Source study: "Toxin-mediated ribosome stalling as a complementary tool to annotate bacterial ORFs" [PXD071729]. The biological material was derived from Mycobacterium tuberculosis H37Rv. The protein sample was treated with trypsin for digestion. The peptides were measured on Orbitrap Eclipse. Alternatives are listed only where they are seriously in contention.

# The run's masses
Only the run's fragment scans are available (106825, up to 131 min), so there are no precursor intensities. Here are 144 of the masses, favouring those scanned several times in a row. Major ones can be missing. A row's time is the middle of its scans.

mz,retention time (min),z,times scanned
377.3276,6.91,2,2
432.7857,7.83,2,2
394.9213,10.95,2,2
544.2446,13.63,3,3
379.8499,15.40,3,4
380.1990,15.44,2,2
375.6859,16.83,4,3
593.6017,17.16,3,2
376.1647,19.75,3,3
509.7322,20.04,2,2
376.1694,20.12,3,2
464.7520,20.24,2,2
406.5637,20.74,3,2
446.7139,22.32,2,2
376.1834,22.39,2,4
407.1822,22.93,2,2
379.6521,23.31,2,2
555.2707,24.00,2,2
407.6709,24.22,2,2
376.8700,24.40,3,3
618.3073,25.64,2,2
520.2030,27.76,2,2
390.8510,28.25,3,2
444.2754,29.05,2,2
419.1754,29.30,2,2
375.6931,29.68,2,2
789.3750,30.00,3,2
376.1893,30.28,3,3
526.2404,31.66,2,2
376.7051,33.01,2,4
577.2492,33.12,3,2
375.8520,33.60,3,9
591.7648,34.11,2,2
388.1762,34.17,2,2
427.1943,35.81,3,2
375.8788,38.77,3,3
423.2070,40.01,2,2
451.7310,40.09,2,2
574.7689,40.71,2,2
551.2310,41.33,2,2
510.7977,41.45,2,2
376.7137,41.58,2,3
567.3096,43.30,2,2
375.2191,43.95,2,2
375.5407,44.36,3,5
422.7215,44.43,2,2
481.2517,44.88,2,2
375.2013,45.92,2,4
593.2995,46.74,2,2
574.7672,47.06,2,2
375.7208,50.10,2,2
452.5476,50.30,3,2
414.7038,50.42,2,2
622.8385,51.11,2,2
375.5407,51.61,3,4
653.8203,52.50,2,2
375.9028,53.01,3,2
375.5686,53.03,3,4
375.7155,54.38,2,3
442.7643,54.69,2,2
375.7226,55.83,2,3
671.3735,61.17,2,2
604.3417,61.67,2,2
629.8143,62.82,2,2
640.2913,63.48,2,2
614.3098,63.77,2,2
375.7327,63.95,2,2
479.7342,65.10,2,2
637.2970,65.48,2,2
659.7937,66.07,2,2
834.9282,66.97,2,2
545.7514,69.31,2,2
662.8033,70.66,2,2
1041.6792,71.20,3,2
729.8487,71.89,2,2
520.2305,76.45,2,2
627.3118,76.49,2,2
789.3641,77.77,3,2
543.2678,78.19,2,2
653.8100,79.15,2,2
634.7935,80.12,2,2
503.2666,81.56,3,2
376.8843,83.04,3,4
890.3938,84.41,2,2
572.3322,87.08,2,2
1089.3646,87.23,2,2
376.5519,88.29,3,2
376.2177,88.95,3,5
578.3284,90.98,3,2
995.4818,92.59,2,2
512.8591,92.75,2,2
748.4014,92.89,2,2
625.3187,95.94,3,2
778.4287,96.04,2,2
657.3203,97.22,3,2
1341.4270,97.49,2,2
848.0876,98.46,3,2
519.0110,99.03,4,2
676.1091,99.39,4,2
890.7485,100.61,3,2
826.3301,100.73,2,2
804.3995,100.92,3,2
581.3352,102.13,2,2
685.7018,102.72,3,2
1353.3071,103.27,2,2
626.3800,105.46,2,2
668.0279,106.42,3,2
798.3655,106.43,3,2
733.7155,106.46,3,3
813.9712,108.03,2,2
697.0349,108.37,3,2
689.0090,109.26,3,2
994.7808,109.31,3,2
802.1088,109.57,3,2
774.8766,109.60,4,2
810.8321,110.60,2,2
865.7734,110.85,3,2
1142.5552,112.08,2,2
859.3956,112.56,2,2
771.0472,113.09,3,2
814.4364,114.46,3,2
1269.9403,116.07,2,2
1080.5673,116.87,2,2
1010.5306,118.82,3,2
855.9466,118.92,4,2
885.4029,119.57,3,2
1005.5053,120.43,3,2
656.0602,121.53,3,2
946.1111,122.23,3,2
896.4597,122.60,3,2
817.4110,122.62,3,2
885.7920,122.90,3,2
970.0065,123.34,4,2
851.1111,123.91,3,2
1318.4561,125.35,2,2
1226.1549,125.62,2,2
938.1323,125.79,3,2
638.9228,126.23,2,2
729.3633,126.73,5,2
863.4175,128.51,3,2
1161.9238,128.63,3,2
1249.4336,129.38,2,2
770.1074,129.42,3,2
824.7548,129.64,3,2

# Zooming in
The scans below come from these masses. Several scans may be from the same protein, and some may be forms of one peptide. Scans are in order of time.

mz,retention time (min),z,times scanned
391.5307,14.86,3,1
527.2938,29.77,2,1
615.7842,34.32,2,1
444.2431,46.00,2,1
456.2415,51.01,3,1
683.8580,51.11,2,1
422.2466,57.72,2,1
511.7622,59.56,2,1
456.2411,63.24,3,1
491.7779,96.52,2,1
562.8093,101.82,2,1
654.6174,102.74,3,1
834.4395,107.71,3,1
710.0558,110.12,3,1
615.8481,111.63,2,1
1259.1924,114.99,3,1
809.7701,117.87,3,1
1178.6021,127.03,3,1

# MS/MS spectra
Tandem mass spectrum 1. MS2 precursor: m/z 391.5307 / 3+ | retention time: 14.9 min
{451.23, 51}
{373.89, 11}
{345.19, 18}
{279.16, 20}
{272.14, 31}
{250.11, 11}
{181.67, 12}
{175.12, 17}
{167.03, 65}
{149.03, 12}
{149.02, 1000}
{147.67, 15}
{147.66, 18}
Ion assignments: 451.23: y8++, 272.14: b2, 345.19: y6++, 175.12: y1
Proposed peptides: {"RDPDREATGR": 0.90}
Protein: Uncharacterized HIT-like protein Rv1262c (Rv1262c, P9WML1)

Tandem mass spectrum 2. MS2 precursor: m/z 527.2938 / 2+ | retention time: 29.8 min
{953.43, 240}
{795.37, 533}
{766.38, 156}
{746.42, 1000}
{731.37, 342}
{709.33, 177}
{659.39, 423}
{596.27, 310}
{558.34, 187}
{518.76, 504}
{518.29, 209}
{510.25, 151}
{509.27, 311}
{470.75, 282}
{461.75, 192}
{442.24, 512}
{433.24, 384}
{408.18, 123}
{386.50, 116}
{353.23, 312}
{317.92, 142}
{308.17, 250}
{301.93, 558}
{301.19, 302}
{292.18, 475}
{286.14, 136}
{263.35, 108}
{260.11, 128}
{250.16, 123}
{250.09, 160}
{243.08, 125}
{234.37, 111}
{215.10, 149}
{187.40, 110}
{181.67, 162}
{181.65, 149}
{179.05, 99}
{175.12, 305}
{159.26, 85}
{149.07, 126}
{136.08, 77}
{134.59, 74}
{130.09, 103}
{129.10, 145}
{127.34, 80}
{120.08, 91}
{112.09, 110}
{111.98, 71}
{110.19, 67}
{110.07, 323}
Ion assignments: 746.42: y8, 442.24: y9++, 659.39: y7, 433.24: y9-H2O++, 110.07: Imm-H, 175.12: y1, 470.75: y10++, 308.17: b3, 518.29: p-H2O++, 461.75: y10-H2O++, 558.34: y6, 766.38: b9, 112.09: Imm-R-NH3
Proposed peptides: {"LGHSTAGAALR": 0.99}
Protein: Putative prophage phiRv2 integrase (Rv2659c, P9WMB3)

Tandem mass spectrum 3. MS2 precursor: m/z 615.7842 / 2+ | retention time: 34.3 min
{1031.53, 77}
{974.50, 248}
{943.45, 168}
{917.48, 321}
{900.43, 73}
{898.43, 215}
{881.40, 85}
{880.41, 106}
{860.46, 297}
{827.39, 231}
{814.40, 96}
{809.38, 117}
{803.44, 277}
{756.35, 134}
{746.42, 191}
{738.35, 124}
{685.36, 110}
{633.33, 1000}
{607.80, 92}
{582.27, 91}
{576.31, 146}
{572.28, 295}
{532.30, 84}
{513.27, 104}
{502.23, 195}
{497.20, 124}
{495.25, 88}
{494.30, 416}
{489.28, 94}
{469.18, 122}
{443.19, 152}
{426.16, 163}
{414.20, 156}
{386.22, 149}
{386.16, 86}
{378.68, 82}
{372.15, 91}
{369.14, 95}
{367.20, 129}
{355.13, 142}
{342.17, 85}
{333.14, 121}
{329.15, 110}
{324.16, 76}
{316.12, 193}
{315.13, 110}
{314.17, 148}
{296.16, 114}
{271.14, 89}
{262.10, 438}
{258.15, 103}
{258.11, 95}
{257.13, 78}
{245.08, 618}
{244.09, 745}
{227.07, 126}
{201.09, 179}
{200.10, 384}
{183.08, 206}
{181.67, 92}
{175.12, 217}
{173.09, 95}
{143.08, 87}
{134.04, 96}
Ion assignments: 244.09: y2-H2O, 245.08: y2-NH3, 262.10: y2, 827.39: b8, 898.43: b9, 183.08: b2-H2O, 316.12: y3-NH3, 201.09: b2, 443.19: internal AQQD, 314.17: b3, 756.35: b7, 367.20: b4-H2O, 738.35: b7-H2O, 333.14: y3, 809.38: b8-H2O, 296.16: b3-H2O, 329.15: internal DAAA, 315.13: y3-H2O, 880.41: b9-H2O, 513.27: b5, 134.04: y1, 173.09: a2, 258.11: internal DAA, 372.15: internal QQD, 271.14: internal AAQ, 495.25: b5-H2O, 386.16: y4-H2O, 881.40: b9-NH3
Proposed peptides: {"EALAQQDAAAQD": 0.99}
Protein: Uncharacterized HIT-like protein Rv1262c (Rv1262c, P9WML1)

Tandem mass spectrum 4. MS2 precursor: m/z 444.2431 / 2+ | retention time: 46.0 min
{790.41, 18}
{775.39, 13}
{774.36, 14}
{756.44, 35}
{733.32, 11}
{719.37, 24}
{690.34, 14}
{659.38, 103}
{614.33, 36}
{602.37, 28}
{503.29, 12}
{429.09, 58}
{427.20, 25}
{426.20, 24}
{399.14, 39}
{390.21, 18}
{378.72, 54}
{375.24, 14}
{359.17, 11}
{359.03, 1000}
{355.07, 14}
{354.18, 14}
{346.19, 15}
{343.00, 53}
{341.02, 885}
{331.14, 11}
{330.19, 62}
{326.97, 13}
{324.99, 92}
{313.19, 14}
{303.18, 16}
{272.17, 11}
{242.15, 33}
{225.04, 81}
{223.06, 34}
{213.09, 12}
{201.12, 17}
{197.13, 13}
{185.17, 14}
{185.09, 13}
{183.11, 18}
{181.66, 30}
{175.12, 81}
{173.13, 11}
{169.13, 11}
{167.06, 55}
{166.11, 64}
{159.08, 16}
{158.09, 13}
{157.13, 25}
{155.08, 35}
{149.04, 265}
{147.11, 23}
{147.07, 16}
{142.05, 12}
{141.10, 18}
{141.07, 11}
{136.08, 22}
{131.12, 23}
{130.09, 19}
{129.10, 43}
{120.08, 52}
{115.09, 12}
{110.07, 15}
Ion assignments: 659.38: y7, 175.12: y1, 330.19: y7++, 378.72: y8++, 756.44: y8, 602.37: y6, 375.24: y3, 158.09: y1-NH3
Proposed peptides: {"MPGGGIVTR": 0.90}
Protein: ADP-ribose pyrophosphatase (Rv1700, I6X235)

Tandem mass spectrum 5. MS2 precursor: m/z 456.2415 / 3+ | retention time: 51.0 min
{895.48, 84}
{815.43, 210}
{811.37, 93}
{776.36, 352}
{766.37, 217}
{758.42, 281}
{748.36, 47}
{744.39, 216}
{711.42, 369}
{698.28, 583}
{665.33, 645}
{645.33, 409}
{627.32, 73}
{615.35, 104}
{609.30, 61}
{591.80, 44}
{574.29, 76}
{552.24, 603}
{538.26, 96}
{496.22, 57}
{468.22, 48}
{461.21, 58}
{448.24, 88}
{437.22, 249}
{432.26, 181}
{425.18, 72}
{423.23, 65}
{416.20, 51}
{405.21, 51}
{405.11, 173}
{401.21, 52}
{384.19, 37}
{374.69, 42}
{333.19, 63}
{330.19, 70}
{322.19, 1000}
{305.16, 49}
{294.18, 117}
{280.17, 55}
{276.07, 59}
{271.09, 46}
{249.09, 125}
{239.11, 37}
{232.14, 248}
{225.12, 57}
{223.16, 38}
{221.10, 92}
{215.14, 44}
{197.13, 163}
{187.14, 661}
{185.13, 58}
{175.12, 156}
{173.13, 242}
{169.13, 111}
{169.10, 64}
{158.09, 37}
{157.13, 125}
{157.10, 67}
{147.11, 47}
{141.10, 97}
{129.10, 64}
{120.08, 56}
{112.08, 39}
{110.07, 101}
Ion assignments: 645.33: y6, 758.42: y7, 232.14: y2, 175.12: y1, 157.13: a2, 110.07: Imm-H, 448.24: y8++, 895.48: y8, 574.29: y5, 627.32: y12++, 609.30: b6, 461.21: y4, 185.13: b2, 591.80: y11++, 158.09: y1-NH3
Proposed peptides: {"LADATHIAINDGR": 0.99}
Protein: Uncharacterized HIT-like protein Rv1262c (Rv1262c, P9WML1)

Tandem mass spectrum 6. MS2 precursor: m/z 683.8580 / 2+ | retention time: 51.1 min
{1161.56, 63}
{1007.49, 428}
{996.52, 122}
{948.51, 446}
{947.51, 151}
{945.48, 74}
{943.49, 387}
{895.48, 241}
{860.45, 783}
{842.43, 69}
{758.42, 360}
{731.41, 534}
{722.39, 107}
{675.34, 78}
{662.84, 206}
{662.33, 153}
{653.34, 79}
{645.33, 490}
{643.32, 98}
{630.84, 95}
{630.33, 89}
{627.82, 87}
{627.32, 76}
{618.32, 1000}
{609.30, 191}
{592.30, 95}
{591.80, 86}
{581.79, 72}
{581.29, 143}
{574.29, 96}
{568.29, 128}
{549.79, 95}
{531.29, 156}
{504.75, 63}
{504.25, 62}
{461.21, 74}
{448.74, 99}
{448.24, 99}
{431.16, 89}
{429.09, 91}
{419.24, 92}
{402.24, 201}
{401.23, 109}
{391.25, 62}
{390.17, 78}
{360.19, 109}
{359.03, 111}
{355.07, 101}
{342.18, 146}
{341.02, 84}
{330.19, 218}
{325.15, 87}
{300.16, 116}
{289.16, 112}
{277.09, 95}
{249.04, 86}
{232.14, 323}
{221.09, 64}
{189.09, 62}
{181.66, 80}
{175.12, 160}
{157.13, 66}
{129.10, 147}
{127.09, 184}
Same neutral mass as scan 5, at another charge and at about the same time. The peaks in common include that scan's y4, y5, y6, y7, y8, y8++, y11++ and y12++.
Ion assignments: 645.33: y6, 758.42: y7, 232.14: y2, 895.48: y8, 609.30: b6, 175.12: y1, 568.29: b11++, 996.52: y9, 300.16: b3, 722.39: b7, 448.74: y8++ isotope, 448.24: y8++, 574.29: y5, 592.30: y11++ isotope, 627.82: y12++ isotope, 591.80: y11++, 675.34: p-NH3++, 627.32: y12++, 461.21: y4, 157.13: a2
Proposed peptides: {"LADATHIAINDGR": 0.99}
Protein: Uncharacterized HIT-like protein Rv1262c (Rv1262c, P9WML1)

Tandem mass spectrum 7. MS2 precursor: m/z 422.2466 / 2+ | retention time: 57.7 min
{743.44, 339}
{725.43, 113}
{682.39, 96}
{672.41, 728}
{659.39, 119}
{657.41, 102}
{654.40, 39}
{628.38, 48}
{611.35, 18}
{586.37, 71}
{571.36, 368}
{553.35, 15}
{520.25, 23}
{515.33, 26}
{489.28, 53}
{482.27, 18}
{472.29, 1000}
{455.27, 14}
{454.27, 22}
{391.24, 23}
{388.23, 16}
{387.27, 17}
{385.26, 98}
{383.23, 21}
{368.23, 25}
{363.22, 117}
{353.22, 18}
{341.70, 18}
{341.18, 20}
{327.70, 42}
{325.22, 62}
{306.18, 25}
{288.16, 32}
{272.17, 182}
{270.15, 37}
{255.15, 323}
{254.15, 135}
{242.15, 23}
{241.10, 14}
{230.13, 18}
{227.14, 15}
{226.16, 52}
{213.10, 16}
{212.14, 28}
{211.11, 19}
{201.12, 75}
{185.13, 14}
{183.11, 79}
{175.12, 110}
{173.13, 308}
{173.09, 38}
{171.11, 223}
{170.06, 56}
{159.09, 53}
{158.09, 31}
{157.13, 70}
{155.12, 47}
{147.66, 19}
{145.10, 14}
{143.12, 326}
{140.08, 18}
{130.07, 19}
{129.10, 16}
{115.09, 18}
Ion assignments: 175.12: y1, 657.41: y6, 586.37: y5, 159.09: Imm-W, 158.09: y1-NH3, 515.33: y4, 230.13: a2, 387.27: y3
Proposed peptides: {"WAAQIVR": 0.90}
Protein: Conserved protein (Rv0332, O07256)
Apparently also in the isolation window: VATVSLPR, 2+, precursor 421.76. Ions: 171.11: b2, 272.17: y2, 385.26: y3, 472.29: y4, 571.36: y5, 672.41: y6, 743.44: y7

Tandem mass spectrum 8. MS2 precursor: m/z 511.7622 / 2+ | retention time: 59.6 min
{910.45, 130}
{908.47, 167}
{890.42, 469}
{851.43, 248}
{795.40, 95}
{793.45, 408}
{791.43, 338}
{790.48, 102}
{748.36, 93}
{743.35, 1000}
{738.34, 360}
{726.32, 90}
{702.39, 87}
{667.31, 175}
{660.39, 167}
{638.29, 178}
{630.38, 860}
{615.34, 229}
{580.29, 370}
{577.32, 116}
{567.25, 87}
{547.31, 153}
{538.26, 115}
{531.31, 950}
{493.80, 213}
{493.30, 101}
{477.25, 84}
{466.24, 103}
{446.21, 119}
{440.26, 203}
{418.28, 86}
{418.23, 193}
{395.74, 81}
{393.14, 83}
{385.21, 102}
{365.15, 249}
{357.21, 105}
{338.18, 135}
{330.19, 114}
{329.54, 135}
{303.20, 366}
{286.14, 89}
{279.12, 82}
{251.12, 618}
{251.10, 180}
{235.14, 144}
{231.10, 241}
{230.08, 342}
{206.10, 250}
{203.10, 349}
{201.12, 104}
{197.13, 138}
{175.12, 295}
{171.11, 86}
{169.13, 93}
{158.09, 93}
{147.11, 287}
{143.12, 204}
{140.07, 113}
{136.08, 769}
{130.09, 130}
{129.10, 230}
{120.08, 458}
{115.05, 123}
Ion assignments: 531.31: y5, 630.38: y6, 136.08: Imm-Y, 793.45: y7, 303.20: y3, 230.08: b3, 147.11: y1, 365.15: a4, 129.10: y1-H2O, 418.23: y4, 908.47: y8, 130.09: y1-NH3, 115.05: b2, 385.21: internal VLDG, 286.14: internal LDG, 393.14: b4
Proposed peptides: {"GGDYVLDGVK": 0.99}
Protein: Probable acyl-CoA dehydrogenase FadE9 (fadE9, I6Y4R2)
Apparently also in the isolation window: MFYNQYR, 2+, precursor 511.23. Ions: 175.12: y1, 279.12: b2, 338.18: y2, 466.24: y3, 580.29: y4, 743.35: y5, 890.42: y6

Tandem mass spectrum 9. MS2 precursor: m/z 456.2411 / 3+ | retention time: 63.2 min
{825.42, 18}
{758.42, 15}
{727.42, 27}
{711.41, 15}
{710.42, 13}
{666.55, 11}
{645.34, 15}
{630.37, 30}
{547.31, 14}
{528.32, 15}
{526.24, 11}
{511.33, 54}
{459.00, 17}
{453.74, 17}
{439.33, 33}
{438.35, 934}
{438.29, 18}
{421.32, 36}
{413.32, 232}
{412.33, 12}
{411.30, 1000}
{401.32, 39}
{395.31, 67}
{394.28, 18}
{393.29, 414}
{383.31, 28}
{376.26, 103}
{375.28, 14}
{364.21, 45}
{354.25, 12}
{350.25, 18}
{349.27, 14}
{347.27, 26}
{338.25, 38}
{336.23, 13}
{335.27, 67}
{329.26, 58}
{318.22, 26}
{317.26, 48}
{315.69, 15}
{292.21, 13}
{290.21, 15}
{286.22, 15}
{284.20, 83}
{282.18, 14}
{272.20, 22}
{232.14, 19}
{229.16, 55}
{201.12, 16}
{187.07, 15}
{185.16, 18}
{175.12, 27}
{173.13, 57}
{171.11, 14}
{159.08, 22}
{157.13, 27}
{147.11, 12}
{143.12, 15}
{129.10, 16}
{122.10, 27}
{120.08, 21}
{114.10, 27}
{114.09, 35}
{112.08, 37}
Same neutral mass as scan 6, at another charge, but 12 min later. The peaks in common include scan 6's y1, y2, y6 and y7.
Ion assignments: 157.13: a2, 175.12: y1, 232.14: y2, 758.42: y7, 645.34: y6
Proposed peptides: {"LADATHIAINDGR": 0.90}
Protein: Uncharacterized HIT-like protein Rv1262c (Rv1262c, P9WML1)

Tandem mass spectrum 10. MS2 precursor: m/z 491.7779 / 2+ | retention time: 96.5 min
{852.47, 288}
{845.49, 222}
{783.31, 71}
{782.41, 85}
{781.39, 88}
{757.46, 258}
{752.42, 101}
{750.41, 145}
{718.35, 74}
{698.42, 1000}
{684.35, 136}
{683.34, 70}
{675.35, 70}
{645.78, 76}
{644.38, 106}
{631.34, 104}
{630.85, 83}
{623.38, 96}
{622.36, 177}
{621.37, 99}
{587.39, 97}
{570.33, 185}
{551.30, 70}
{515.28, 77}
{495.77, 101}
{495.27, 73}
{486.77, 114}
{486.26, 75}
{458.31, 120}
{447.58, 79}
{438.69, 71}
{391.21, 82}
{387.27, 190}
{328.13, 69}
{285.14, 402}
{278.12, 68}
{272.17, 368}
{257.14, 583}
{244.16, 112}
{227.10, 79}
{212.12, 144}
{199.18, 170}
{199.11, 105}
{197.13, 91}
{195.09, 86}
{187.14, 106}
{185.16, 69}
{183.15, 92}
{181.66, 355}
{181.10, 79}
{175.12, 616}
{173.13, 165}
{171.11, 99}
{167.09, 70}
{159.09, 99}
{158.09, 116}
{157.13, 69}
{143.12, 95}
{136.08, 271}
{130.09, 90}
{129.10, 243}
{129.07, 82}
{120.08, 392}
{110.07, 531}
Ion assignments: 698.42: y6, 175.12: y1, 257.14: a2, 110.07: Imm-H, 285.14: b2, 120.08: Imm-F, 845.49: y7, 387.27: y3, 158.09: y1-NH3
Proposed peptides: {"HFPVDVLR": 0.95}
Protein: Probable acyl-CoA dehydrogenase FadE9 (fadE9, I6Y4R2)

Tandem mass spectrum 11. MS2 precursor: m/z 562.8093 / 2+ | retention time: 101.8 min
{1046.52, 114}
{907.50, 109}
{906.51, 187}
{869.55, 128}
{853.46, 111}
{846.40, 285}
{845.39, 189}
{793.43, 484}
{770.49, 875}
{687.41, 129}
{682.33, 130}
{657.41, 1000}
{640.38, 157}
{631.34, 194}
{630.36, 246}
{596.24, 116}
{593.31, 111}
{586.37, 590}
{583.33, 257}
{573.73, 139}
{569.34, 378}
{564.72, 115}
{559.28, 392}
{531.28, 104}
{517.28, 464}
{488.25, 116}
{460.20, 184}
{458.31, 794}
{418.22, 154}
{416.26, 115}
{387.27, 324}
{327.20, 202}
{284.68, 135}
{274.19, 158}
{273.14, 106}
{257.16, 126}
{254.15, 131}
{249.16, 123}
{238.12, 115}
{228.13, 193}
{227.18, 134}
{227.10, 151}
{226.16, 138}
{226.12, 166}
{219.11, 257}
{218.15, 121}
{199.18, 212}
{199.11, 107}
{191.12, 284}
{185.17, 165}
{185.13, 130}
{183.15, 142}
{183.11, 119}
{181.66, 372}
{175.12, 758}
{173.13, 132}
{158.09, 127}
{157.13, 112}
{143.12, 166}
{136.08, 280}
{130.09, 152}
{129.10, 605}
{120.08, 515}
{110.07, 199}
Ion assignments: 175.12: y1, 120.08: Imm-F, 793.43: y7, 517.28: y5, 191.12: a2, 136.08: Imm-Y, 219.11: b2, 630.36: y6, 906.51: y8, 158.09: y1-NH3
Proposed peptides: {"FAIYLGDLGR": 0.99}
Protein: Uncharacterized protein Rv2468c (Rv2468c, P9WLA7)

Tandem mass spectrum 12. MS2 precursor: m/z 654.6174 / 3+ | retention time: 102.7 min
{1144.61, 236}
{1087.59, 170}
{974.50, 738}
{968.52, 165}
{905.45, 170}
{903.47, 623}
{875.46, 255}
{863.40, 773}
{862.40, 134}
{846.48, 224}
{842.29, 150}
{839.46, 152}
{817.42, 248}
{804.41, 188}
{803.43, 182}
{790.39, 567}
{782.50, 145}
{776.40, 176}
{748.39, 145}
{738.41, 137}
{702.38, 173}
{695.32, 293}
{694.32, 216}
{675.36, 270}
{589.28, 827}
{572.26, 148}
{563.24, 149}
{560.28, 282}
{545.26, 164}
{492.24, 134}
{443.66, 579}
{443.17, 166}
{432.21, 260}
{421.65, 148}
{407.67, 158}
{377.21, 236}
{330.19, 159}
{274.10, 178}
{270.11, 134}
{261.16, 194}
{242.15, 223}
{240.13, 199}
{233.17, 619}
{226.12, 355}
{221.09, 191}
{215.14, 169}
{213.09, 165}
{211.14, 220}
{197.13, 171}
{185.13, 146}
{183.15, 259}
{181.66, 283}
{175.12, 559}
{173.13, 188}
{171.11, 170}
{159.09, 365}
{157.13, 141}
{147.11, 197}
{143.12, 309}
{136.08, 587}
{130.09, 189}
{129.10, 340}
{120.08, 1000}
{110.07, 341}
Ion assignments: none made
Proposed peptides: no confident match
A peptide near this m/z would explain some peaks: YGLALDNWSIR, 2+, precursor 654.34. Ions: 175.12: y1, 221.09: b2, 675.36: y5, 903.47: y7, 974.50: y8, 1087.59: y9, 1144.61: y10

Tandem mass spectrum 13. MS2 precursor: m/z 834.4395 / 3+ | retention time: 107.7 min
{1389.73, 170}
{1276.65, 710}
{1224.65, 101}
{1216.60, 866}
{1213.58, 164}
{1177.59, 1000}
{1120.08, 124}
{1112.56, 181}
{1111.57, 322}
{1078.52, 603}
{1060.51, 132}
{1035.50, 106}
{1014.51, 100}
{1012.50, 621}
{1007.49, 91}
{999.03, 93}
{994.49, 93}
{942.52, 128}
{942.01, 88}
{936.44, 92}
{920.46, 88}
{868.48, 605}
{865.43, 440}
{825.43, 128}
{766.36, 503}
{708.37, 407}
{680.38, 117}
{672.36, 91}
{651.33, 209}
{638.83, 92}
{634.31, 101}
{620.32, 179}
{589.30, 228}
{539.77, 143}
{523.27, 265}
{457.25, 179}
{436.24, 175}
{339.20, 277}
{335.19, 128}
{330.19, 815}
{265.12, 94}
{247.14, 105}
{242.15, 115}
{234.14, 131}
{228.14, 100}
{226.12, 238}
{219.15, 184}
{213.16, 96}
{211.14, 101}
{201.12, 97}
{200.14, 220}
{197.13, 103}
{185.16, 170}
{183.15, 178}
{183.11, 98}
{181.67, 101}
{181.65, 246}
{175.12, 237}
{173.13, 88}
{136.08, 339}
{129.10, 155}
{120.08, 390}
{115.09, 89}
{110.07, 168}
Ion assignments: 1177.59: b12, 1276.65: b13, 1012.50: y9, 1078.52: b11, 766.36: y7, 865.43: y8, 708.37: b7, 120.08: Imm-F, 1111.57: y10, 523.27: y5, 589.30: b12++, 651.33: y6, 219.15: internal VF-CO, 436.24: y4, 185.16: internal VL-CO, 1389.73: b14, 110.07: Imm-H, 129.10: y1-H2O, 539.77: b11++, 1060.51: b11-H2O, 234.14: y2, 335.19: y3, 680.38: a7, 242.15: b3, 247.14: internal VF, 1224.65: y11, 634.31: y6-NH3, 213.16: internal VL, 994.49: y9-H2O, 638.83: b13++, 1007.49: b10, 115.09: a2, 920.46: b9
Proposed peptides: {"AAVSELHPDSAVVLVFVDQSTTSK with an M+1 precursor": 0.90}
Protein: Uncharacterized protein Rv1362c (Rv1362c, P9WM01)

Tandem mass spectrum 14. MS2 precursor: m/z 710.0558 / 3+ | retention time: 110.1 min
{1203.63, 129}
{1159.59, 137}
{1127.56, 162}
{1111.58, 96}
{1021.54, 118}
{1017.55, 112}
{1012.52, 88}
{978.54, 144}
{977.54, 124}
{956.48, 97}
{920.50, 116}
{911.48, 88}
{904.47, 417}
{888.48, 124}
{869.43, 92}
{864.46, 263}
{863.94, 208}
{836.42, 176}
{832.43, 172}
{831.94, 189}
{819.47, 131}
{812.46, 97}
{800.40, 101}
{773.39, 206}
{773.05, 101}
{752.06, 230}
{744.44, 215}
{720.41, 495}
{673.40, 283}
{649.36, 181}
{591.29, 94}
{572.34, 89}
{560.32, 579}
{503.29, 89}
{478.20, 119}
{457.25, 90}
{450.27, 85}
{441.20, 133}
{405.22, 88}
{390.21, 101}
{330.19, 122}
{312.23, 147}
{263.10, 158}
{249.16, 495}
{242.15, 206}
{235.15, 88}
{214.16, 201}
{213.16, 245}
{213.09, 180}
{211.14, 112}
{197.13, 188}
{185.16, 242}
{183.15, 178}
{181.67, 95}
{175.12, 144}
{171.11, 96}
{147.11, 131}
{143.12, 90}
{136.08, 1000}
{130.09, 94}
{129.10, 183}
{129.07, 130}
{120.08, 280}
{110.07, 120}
Ion assignments: 560.32: y5, 904.47: y8, 673.40: y6, 213.16: b2, 185.16: a2, 744.44: y7, 242.15: internal ALG, 312.23: b3, 175.12: y1, 1203.63: y11, 1017.55: y9, 390.21: y3, 800.40: y15-NH3++, 812.46: b8, 503.29: y4
Proposed peptides: {"IVVLSGDQLDALC[Carbamidomethyl]ALGLQSR": 0.99}
Protein: Probable FEIII-dicitrate-binding periplasmic lipoprotein FecB (fecB, O53291)

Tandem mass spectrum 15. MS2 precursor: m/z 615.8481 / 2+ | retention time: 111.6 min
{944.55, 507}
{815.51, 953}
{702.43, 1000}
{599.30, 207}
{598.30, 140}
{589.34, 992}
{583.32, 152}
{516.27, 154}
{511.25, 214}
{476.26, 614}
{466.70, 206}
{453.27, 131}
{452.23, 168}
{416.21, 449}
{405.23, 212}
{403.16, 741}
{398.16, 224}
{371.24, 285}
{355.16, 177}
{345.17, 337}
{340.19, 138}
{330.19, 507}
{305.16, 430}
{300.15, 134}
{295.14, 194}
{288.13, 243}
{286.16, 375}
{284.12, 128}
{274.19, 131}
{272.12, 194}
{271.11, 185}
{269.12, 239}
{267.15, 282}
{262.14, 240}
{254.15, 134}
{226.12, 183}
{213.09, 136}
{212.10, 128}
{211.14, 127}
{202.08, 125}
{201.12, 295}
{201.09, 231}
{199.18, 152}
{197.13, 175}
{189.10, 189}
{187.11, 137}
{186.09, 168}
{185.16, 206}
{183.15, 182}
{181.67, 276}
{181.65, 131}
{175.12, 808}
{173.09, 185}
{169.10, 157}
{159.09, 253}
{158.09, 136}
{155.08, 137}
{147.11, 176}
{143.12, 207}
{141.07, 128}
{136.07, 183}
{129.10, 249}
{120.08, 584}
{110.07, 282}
Ion assignments: 702.43: y6, 589.34: y5, 815.51: y7, 175.12: y1, 476.26: y4, 944.55: y8, 269.12: b4-H2O, 398.16: b5-H2O, 511.25: b6-H2O, 405.23: y3, 186.09: b3, 158.09: a3, 274.19: y2
Proposed peptides: {"GGATELLLAMVR": 0.99}
Protein: Conserved protein (Rv0332, O07256)

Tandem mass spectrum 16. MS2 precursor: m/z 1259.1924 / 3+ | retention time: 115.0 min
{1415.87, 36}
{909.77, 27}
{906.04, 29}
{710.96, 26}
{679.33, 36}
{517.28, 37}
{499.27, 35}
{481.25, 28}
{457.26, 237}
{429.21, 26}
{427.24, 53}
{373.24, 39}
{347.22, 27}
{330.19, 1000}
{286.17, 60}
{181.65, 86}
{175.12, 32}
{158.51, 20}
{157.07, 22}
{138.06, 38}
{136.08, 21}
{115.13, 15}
Ion assignments: none made
Proposed peptides: none found

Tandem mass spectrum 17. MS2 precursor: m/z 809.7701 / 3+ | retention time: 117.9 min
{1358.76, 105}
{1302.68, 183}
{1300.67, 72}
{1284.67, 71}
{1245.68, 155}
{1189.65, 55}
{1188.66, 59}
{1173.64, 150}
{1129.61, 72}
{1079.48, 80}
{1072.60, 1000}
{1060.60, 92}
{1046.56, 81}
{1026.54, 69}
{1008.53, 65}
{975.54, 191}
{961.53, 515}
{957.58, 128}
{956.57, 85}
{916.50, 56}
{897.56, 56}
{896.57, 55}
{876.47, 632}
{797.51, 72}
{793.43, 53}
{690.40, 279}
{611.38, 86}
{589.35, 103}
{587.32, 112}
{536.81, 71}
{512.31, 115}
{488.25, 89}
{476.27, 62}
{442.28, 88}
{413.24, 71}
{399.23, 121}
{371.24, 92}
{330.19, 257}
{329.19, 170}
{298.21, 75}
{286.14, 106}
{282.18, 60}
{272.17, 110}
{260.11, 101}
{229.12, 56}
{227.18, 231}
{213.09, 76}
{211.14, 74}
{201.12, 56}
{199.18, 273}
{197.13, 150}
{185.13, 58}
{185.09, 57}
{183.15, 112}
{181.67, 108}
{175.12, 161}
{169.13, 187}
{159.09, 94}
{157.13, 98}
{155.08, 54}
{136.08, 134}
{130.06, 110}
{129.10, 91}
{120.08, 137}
Ion assignments: 1072.60: y9, 876.47: y7, 690.40: y6, 199.18: a2, 227.18: b2, 975.54: y8, 169.13: internal PV-CO, 1302.68: y11, 329.19: y3, 175.12: y1, 197.13: internal PV, 1173.64: y10, 120.08: Imm-F, 399.23: internal LVDA, 512.31: b5, 587.32: y10++, 272.17: y2, 286.14: internal VDA, 589.35: y5, 159.09: Imm-W, 442.28: y4, 611.38: b6, 1284.67: y11-H2O, 536.81: y9++, 1026.54: b10, 1008.53: b10-H2O, 201.12: internal VE-CO, 229.12: internal VE, 155.08: internal GP
Proposed peptides: {"LLVDAVEQTGVETPVWTFLGPR": 0.99}
Protein: Conserved protein (Rv0332, O07256)

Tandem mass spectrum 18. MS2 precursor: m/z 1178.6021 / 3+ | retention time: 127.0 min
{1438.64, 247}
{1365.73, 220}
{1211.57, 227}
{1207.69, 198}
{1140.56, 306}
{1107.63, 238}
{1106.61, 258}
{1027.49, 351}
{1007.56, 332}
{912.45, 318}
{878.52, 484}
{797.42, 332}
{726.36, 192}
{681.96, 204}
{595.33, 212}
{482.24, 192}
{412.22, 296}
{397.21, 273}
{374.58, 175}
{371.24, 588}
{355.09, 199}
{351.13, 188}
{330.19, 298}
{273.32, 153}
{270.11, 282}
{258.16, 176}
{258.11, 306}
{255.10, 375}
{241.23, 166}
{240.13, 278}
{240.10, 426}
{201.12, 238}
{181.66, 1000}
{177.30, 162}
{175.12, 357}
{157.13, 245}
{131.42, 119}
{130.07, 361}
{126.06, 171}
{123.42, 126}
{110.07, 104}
Ion assignments: 175.12: y1, 797.42: y7, 912.45: y8, 1140.56: y10, 240.13: b3-H2O, 201.12: b2, 1211.57: y11, 726.36: y6, 110.07: Imm-H
Proposed peptides: {"ISGVTEPGELSVHYPFPIADLVALDDALTYSSR with an M+1 precursor": 0.60}
Protein: Uncharacterized protein Rv2468c (Rv2468c, P9WLA7), if the peptide is right

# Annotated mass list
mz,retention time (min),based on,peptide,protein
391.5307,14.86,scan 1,RDPDREATGR,Rv1262c
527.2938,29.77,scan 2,LGHSTAGAALR,Rv2659c
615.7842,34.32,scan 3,EALAQQDAAAQD,Rv1262c
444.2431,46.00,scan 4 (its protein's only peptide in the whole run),MPGGGIVTR,Rv1700 (rests on one peptide)
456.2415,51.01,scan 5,LADATHIAINDGR,Rv1262c
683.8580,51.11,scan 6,LADATHIAINDGR,Rv1262c
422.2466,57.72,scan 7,WAAQIVR,Conserved protein (O07256)
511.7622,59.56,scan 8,GGDYVLDGVK,fadE9
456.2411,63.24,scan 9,LADATHIAINDGR,Rv1262c
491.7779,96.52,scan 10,HFPVDVLR,fadE9
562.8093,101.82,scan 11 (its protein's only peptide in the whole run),FAIYLGDLGR,Rv2468c (rests on one peptide)
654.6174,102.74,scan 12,no label,-
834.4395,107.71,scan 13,AAVSELHPDSAVVLVFVDQSTTSK with an M+1 precursor,Rv1362c
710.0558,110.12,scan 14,IVVLSGDQLDALC[Carbamidomethyl]ALGLQSR,fecB
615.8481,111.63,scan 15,GGATELLLAMVR,Conserved protein (O07256)
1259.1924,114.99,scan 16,no label,-
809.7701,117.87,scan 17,LLVDAVEQTGVETPVWTFLGPR,Conserved protein (O07256)
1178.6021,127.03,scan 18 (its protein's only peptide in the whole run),ISGVTEPGELSVHYPFPIADLVALDDALTYSSR with an M+1 precursor (uncertain),"Rv2468c, if the peptide is right (rests on one peptide)"

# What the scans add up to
- Scans 1, 3, 5, 6 and 9: 3 peptides of Uncharacterized HIT-like protein Rv1262c (Rv1262c, P9WML1). These scans cover residues 76-88, 120-129 and 133-144 of its 144 residues.
- Scans 7, 15 and 17: 3 peptides of Conserved protein (Rv0332, O07256). These scans cover residues 58-64, 98-119 and 223-234 of its 261 residues.
- Scans 8 and 10: 2 peptides of Probable acyl-CoA dehydrogenase FadE9 (fadE9, I6Y4R2). These scans cover residues 35-42 and 147-156 of its 390 residues.